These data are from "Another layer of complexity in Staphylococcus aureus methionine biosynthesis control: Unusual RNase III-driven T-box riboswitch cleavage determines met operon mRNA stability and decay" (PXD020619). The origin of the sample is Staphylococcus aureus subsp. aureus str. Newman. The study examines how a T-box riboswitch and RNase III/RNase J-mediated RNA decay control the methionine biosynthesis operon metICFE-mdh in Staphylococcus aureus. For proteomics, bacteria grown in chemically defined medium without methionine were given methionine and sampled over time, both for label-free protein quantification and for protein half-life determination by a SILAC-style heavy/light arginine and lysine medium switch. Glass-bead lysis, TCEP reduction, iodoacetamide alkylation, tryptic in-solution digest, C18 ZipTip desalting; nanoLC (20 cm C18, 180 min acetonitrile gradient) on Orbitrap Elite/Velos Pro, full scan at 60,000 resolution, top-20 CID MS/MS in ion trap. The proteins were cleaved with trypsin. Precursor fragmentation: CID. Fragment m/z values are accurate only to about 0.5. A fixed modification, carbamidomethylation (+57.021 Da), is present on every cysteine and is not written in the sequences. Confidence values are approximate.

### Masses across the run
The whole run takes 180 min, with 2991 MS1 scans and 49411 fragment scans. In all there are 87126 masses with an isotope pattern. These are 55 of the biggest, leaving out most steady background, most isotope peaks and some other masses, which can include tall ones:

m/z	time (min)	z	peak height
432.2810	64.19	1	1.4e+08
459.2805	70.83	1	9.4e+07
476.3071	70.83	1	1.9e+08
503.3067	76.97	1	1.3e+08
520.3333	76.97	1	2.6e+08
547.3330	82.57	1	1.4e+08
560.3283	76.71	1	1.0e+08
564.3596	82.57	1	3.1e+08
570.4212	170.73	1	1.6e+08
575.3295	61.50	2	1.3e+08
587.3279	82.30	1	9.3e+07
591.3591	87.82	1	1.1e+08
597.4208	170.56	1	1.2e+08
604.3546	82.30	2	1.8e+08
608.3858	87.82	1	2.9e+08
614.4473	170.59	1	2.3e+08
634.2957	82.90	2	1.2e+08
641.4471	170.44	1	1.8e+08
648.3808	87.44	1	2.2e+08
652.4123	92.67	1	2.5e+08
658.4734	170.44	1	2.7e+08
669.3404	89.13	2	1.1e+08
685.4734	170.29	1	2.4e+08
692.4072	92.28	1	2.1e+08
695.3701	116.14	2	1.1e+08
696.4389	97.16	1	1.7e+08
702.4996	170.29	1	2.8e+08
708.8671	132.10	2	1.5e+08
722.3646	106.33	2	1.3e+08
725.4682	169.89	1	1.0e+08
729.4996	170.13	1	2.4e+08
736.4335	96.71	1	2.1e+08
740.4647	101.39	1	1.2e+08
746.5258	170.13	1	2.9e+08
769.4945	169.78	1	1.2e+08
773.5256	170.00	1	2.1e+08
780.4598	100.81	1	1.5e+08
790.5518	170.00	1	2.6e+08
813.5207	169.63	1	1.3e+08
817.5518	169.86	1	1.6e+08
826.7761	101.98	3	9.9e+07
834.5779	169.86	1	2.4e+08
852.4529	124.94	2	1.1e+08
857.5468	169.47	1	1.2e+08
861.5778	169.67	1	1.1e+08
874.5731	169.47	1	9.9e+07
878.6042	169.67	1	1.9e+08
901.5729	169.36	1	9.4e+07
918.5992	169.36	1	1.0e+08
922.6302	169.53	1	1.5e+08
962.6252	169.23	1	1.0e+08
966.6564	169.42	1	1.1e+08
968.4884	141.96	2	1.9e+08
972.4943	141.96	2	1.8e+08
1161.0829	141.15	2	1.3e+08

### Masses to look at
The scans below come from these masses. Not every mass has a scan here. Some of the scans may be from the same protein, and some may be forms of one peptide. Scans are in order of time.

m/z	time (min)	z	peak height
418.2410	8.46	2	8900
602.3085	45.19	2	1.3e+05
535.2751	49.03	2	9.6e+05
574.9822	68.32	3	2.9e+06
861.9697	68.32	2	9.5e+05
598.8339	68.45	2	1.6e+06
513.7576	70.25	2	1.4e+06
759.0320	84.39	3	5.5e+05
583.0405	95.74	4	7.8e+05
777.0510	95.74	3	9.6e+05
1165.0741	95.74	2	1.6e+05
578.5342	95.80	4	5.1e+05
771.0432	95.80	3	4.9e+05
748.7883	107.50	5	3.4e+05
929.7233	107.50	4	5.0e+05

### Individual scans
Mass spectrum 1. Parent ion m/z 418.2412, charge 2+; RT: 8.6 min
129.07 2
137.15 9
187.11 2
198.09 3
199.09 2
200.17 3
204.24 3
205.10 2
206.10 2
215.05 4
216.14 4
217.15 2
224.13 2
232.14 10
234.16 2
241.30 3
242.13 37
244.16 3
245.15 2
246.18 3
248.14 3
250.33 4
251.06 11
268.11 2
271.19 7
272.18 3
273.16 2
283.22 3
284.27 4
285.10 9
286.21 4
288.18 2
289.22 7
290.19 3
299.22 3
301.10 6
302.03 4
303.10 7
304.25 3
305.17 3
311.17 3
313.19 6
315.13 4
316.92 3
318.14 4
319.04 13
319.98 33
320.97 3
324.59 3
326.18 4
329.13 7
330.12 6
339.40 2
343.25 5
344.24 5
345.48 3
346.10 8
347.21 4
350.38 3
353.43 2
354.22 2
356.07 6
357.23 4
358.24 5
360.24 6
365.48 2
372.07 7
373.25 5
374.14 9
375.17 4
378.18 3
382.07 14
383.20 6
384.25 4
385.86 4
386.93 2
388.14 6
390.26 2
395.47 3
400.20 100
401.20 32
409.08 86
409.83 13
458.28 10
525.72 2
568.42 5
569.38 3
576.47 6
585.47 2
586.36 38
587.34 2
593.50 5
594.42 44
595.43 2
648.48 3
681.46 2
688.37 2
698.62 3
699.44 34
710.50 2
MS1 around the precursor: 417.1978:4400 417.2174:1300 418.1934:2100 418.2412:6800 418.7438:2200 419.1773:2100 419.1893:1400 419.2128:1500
Sequence: K(+8)IQTDGR(+10)
Certainty: secure
Protein: Putative septation protein SpoVG (spoVG, A6QEF1)
Annotated peaks: 232.14 is b2-H2O, 242.13 is y2, 250.33 is b2, 409.08 is precursor-H2O 2+, 458.28 is y4, 586.36 is y5, 587.34 is y5 isotope, 594.42 is b5, 595.43 is b5 isotope, 681.46 is y6-H2O, 699.44 is y6

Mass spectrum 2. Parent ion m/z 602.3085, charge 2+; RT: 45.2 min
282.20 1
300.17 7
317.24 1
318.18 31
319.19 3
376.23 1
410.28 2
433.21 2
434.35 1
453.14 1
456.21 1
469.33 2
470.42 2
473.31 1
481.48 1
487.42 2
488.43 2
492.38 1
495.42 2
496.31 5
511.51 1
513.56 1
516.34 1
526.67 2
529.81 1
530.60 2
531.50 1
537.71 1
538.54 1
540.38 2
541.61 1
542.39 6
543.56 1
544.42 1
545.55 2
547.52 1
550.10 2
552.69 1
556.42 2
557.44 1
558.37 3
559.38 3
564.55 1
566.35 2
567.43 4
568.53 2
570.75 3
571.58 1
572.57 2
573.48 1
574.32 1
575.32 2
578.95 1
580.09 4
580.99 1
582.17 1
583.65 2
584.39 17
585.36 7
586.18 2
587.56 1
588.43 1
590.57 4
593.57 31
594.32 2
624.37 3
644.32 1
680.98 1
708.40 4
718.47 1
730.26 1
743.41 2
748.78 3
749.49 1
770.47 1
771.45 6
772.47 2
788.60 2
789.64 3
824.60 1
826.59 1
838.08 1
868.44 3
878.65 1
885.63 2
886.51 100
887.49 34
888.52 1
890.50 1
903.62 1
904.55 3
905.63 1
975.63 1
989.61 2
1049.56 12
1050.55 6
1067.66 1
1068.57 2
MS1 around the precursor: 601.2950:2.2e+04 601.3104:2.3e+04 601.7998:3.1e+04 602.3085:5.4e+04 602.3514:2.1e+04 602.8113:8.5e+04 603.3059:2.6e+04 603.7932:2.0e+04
Sequence: R(+10)ISEAGFDYK(+8)
Certainty: secure
Protein: Uncharacterized protein (NWMN_1635, A0A0H3KDC8)
Annotated peaks: 300.17 is y2-H2O, 318.18 is y2, 410.28 is y7-H2O 2+, 433.21 is y3, 496.31 is b4, 567.43 is b5, 593.57 is precursor-H2O 2+, 624.37 is b6, 708.40 is y6, 771.45 is b7, 772.47 is b7 isotope, 868.44 is b8-H2O, 886.51 is b8, 887.49 is b8 isotope, 1049.56 is b9, 1050.55 is b9 isotope

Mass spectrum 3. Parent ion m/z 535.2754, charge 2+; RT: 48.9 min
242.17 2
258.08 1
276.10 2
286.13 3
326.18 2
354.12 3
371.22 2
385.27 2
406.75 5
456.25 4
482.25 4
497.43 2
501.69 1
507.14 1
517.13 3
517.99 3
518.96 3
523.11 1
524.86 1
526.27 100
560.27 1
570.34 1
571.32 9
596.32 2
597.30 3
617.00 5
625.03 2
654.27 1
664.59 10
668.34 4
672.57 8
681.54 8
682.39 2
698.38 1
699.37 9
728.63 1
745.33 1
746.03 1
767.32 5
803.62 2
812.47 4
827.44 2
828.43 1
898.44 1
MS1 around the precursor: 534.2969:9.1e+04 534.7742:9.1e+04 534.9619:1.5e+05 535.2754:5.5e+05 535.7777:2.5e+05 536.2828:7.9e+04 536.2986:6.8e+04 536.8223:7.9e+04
Sequence: QEIQDAVMK(+8)
Certainty: secure
Protein: Putative septation protein SpoVG (spoVG, A6QEF1)
Annotated peaks: 354.12 is b3-NH3, 371.22 is b3, 385.27 is y3, 406.75 is y7 2+, 456.25 is y4, 482.25 is b4-NH3, 526.27 is precursor-H2O 2+, 571.32 is y5, 597.30 is b5-NH3, 668.34 is b6-NH3, 699.37 is y6, 767.32 is b7-NH3, 812.47 is y7

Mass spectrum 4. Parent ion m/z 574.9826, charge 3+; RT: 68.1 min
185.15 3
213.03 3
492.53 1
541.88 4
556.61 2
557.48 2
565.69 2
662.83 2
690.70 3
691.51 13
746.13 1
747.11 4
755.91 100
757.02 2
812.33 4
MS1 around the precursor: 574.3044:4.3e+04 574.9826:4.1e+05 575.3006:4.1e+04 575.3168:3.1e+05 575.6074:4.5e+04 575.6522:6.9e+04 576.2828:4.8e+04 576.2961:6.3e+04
Sequence: VIEGNSGLFVAMPSK(+8)R(+10)
Certainty: probable
Protein: Putative septation protein SpoVG (spoVG, A6QEF1)
Annotated peaks: 213.03 is b2, 662.83 is y12 2+, 691.51 is y13 2+, 747.11 is y14-H2O 2+, 755.91 is y14 2+, 812.33 is y15 2+

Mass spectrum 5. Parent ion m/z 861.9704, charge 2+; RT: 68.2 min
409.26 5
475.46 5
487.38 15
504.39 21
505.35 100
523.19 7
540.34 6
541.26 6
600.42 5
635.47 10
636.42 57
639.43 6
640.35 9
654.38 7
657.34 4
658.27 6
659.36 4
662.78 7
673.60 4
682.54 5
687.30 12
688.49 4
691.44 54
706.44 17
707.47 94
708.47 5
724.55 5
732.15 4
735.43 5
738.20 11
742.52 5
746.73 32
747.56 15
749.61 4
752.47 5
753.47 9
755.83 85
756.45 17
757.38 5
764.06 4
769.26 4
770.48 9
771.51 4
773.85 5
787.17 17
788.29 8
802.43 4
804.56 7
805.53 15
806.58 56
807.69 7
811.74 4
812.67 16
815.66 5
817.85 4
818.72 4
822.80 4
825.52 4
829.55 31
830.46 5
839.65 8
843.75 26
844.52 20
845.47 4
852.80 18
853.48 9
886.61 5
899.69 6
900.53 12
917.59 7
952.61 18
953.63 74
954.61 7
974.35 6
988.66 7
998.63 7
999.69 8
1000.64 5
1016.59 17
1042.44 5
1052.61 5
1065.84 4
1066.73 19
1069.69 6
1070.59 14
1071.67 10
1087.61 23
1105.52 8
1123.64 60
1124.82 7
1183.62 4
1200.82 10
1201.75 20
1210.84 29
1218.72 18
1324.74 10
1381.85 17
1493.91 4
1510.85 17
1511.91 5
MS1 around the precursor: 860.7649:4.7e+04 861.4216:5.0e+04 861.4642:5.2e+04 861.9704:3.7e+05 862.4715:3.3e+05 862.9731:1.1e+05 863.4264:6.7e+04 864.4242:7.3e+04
The same neutral mass as scan 4, at another charge and at about the same time. Recurring here: scan 4's y13 2+, y14 2+ and y15 2+.
Sequence: VIEGNSGLFVAMPSK(+8)R(+10)
Certainty: secure
Protein: Putative septation protein SpoVG (spoVG, A6QEF1)
Annotated peaks: 487.38 is y4-H2O, 505.35 is y4, 600.42 is b6, 636.42 is y5, 639.43 is b7-H2O, 640.35 is b7-NH3, 657.34 is b7, 691.44 is y13 2+, 707.47 is y6, 708.47 is y6 isotope, 742.52 is a8, 752.47 is b8-H2O, 753.47 is b8-NH3, 755.83 is y14 2+, 770.48 is b8, 771.51 is b8 isotope, 806.58 is y7, 807.69 is y7 isotope, 812.67 is y15 2+, 900.53 is b9-NH3, 917.59 is b9, 953.63 is y8, 954.61 is y8 isotope, 988.66 is a10, 998.63 is b10-H2O, 999.69 is b10-NH3, 1000.64 is b10-NH3 isotope, 1016.59 is b10, 1066.73 is y9, 1069.69 is b11-H2O, 1070.59 is b11-NH3, 1071.67 is b11-NH3 isotope, 1087.61 is b11, 1123.64 is y10, 1124.82 is y10 isotope, 1201.75 is b12-NH3, 1210.84 is y11, 1218.72 is b12, 1324.74 is y12, 1381.85 is y13, 1493.91 is y14-NH3, 1510.85 is y14, 1511.91 is y14 isotope

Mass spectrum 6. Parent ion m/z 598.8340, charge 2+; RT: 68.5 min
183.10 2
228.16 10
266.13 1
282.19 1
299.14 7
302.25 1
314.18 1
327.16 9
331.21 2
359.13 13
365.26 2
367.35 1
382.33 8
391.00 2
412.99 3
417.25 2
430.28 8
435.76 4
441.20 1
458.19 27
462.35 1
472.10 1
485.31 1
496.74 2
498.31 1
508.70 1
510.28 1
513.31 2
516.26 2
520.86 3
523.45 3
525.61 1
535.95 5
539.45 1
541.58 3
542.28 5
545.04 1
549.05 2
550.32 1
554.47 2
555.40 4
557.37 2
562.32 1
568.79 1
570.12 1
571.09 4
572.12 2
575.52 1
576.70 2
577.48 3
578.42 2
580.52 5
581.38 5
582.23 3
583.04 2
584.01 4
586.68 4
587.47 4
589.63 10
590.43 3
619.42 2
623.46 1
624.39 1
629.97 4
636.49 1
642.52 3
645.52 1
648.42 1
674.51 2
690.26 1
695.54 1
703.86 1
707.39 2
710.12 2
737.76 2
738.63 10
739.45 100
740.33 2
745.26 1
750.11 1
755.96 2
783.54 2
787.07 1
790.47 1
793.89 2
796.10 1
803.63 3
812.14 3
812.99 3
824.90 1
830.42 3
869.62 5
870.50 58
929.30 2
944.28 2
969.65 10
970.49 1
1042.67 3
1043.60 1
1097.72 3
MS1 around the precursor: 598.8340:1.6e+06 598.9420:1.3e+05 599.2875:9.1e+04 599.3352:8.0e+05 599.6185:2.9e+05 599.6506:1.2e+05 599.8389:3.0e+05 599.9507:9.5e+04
Sequence: VGAVMPSGMVIK(+8)
Certainty: secure
Protein: Uncharacterized protein (NWMN_1635, A0A0H3KDC8)
Annotated peaks: 228.16 is b3, 299.14 is a4, 327.16 is b4, 430.28 is a5, 435.76 is y8 2+, 458.19 is b5, 520.86 is y10 2+, 589.63 is precursor-H2O 2+, 739.45 is y7, 740.33 is y7 isotope, 830.42 is b9, 870.50 is y8, 969.65 is y9, 970.49 is y9 isotope, 1042.67 is b11, 1043.60 is b11 isotope, 1097.72 is y11

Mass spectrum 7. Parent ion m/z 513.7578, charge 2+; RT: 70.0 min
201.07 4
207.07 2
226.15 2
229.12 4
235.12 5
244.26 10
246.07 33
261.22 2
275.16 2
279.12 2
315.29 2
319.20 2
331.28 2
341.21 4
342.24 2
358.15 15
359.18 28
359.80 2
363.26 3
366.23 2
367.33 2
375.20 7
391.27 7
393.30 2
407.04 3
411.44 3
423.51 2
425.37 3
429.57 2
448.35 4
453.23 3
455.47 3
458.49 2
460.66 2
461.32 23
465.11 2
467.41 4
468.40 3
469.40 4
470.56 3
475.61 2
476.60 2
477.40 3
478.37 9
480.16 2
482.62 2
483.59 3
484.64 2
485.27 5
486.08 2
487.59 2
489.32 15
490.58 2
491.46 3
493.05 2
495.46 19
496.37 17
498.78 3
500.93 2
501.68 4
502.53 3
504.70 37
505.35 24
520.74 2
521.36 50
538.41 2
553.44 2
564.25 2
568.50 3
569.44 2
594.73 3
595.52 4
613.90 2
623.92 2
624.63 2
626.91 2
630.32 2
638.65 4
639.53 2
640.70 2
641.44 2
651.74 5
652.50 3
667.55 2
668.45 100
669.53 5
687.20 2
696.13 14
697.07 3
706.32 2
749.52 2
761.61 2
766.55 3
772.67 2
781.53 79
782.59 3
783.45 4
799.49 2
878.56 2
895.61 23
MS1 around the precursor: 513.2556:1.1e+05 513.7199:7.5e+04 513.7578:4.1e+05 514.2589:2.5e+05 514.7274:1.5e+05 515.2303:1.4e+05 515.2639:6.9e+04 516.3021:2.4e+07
Sequence: MNLFYNPK
Certainty: secure
Protein: Uncharacterized protein (NWMN_1635, A0A0H3KDC8)
Annotated peaks: 229.12 is b2-NH3, 244.26 is y2, 246.07 is b2, 358.15 is y3, 359.18 is b3, 478.37 is a4, 489.32 is b4-NH3, 504.70 is precursor-H2O 2+, 521.36 is y4, 668.45 is y5, 781.53 is y6, 782.59 is y6 isotope, 783.45 is b6, 878.56 is y7-NH3, 895.61 is y7

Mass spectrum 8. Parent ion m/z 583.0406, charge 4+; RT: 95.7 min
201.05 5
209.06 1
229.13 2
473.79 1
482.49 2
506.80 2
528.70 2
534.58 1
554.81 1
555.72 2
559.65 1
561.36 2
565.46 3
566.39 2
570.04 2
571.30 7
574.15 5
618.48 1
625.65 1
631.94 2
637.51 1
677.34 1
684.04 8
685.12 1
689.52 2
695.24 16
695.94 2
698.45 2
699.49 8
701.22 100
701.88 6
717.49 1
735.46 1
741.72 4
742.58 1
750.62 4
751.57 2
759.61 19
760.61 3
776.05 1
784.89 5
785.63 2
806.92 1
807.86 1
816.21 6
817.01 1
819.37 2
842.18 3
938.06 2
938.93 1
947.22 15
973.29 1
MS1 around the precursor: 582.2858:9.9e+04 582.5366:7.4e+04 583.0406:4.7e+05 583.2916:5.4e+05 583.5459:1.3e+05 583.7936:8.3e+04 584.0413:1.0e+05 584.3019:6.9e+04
Sequence: DIAHPINSDMR(+10)QEIQDAVMK(+8)
Certainty: secure
Protein: Putative septation protein SpoVG (spoVG, A6QEF1)
Annotated peaks: 201.05 is a2, 229.13 is b2, 482.49 is b9 2+, 506.80 is b13 3+, 571.30 is y5, 684.04 is y11 2+, 695.24 is b12 2+ or y18-H2O 3+, 699.49 is y6, 701.22 is y18 3+, 741.72 is y12 2+, 759.61 is b13 2+, 784.89 is y13 2+, 816.21 is b14 2+, 842.18 is y14 2+, 947.22 is y16 2+

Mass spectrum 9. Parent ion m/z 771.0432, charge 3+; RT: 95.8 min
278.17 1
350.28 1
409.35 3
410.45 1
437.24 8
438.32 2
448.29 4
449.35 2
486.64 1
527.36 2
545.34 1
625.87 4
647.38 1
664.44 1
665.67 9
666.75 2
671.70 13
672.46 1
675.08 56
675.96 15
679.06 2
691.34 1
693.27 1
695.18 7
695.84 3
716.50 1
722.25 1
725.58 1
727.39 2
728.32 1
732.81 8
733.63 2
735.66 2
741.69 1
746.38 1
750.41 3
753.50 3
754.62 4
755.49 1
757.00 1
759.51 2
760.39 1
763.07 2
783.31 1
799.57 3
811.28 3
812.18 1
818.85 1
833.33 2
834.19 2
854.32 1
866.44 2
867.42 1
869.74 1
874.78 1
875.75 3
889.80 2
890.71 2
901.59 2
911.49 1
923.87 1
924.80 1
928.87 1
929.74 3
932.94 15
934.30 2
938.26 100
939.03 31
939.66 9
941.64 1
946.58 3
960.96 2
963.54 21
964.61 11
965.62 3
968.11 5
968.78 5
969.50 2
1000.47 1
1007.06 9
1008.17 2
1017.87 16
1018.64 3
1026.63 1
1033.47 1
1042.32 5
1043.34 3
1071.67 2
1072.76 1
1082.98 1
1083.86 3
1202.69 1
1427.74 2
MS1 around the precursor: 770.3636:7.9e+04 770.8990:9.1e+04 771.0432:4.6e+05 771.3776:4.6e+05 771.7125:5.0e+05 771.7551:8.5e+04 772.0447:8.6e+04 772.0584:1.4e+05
Against scan 8, the neutral mass is about 18.03 Da lighter. Moved by the same mass, divided by the ion's charge: scan 8's y11 2+ to 675.08, y16 2+ to 938.26, y18 3+ to 695.18.
Sequence: DIAHPINSDMRQEIQDAVMK
Certainty: secure
Protein: Putative septation protein SpoVG (spoVG, A6QEF1)
Annotated peaks: 437.24 is b4, 438.32 is b4 isotope, 448.29 is y4, 449.35 is y4 isotope, 671.70 is y17 3+, 675.08 is y11 2+, 695.18 is y18 3+, 732.81 is y12 2+ or y19 3+, 754.62 is b13 2+, 889.80 is y15 2+, 938.26 is y16 2+, 946.58 is b9-NH3, 963.54 is b9, 964.61 is b9 isotope, 968.11 is b17 2+, 1017.87 is b18 2+, 1042.32 is y18 2+

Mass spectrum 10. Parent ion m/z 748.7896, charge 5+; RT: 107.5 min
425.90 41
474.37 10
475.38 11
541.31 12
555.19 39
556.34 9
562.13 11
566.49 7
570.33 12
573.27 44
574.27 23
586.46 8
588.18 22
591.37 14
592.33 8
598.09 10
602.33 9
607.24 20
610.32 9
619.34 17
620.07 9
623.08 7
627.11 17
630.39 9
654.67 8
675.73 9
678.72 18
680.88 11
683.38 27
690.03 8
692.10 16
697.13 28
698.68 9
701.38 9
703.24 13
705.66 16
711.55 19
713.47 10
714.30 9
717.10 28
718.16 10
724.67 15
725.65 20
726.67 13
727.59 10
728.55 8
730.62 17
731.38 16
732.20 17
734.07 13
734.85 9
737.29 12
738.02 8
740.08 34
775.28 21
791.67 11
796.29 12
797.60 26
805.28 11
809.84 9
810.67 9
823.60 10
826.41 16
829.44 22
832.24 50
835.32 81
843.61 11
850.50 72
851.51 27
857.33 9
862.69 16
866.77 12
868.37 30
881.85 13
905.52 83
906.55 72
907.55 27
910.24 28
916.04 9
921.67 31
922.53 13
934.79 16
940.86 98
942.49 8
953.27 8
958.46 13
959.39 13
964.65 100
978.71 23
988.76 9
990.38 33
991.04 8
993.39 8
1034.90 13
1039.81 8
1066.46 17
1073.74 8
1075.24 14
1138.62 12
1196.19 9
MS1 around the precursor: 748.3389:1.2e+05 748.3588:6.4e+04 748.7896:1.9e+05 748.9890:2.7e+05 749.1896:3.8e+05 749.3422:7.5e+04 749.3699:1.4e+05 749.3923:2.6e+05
Sequence: DK(+8)HPDADK(+8)LSVLNVNVGNDTLQIVCGAPNVEAGQK(+8)
Certainty: secure
Protein: Uncharacterized protein (NWMN_1635, A0A0H3KDC8)
Annotated peaks: 425.90 is y8 2+, 740.08 is y14 2+, 775.28 is b14 2+, 832.24 is b15 2+, 835.32 is b23 3+, 850.50 is y8, 851.51 is y8 isotope, 868.37 is b24 3+, 881.85 is b16 2+, 905.52 is b8-H2O, 910.24 is b17 2+, 921.67 is y9, 922.53 is y9 isotope, 940.86 is b26 3+, 964.65 is b27 3+, 978.71 is y10, 990.38 is y19 2+, 1039.81 is y20 2+, 1075.24 is b20 2+, 1138.62 is y11

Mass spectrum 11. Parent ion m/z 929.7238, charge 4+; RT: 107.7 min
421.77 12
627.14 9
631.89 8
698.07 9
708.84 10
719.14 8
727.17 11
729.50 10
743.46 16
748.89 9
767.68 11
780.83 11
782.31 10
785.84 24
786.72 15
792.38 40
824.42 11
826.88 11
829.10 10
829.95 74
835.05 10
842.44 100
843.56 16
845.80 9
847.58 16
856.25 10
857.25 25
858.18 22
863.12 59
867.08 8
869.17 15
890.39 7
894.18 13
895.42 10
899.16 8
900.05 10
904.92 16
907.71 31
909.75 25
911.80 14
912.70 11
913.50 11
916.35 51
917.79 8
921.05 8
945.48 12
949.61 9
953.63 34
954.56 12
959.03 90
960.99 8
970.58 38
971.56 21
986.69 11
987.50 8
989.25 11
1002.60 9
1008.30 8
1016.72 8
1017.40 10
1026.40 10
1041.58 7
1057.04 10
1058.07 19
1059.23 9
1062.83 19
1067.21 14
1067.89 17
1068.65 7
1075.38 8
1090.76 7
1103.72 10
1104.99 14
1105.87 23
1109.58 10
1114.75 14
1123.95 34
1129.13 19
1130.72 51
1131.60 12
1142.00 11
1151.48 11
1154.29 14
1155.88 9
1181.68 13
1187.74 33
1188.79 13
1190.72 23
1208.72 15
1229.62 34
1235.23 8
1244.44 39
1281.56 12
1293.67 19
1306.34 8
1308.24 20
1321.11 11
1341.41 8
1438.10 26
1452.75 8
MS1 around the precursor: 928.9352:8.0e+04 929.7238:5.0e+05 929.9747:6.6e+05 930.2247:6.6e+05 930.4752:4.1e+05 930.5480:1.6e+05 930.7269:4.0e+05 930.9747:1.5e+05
Sequence: DKHPDADKLSVLNVNVGNDTLQIVCGAPNVEAGQK
Certainty: secure
Protein: Uncharacterized protein (NWMN_1635, A0A0H3KDC8)
Annotated peaks: 792.38 is b22 3+ or y15 2+, 829.95 is b23 3+, 842.44 is y8, 843.56 is y8 isotope, 863.12 is b24 3+, 890.39 is b8-NH3, 907.71 is b8, 916.35 is b25 3+, 959.03 is b18 2+ or b27 3+, 970.58 is y10, 971.56 is y10 isotope, 1002.60 is b9-H2O, 1016.72 is b19 2+, 1067.21 is b20 2+, 1090.76 is b10-NH3, 1123.95 is b21 2+, 1130.72 is y11, 1131.60 is y11 isotope, 1187.74 is b22 2+, 1229.62 is y12, 1235.23 is b23-H2O 2+, 1244.44 is b23 2+, 1293.67 is b24 2+, 1438.10 is b27 2+

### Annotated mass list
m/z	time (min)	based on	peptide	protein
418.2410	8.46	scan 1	K(+8)IQTDGR(+10)	spoVG
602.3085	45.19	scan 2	R(+10)ISEAGFDYK(+8)	Uncharacterized protein (A0A0H3KDC8)
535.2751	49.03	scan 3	QEIQDAVMK(+8)	spoVG
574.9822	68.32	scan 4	VIEGNSGLFVAMPSK(+8)R(+10)	spoVG
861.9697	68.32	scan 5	VIEGNSGLFVAMPSK(+8)R(+10)	spoVG
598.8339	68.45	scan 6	VGAVMPSGMVIK(+8)	Uncharacterized protein (A0A0H3KDC8)
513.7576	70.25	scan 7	MNLFYNPK	Uncharacterized protein (A0A0H3KDC8)
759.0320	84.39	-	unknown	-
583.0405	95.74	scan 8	DIAHPINSDMR(+10)QEIQDAVMK(+8)	spoVG
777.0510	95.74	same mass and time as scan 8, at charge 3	DIAHPINSDMR(+10)QEIQDAVMK(+8)	spoVG
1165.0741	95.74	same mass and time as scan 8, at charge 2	DIAHPINSDMR(+10)QEIQDAVMK(+8)	spoVG
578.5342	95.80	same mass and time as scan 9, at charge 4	DIAHPINSDMRQEIQDAVMK	spoVG
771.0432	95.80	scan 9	DIAHPINSDMRQEIQDAVMK	spoVG
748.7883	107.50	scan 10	DK(+8)HPDADK(+8)LSVLNVNVGNDTLQIVCGAPNVEAGQK(+8)	Uncharacterized protein (A0A0H3KDC8)
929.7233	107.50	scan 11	DKHPDADKLSVLNVNVGNDTLQIVCGAPNVEAGQK	Uncharacterized protein (A0A0H3KDC8)

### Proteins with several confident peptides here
- Scans 1, 3, 4, 5, 8 and 9: 4 peptides of Putative septation protein SpoVG (spoVG, A6QEF1). These scans cover residues 10-16, 36-51 and 59-78 of its 100 residues.
- Scans 2, 6, 7, 10 and 11: 4 peptides of Uncharacterized protein (NWMN_1635, A0A0H3KDC8). These scans cover residues 1-8, 75-84, 102-136 and 142-153 of its 198 residues.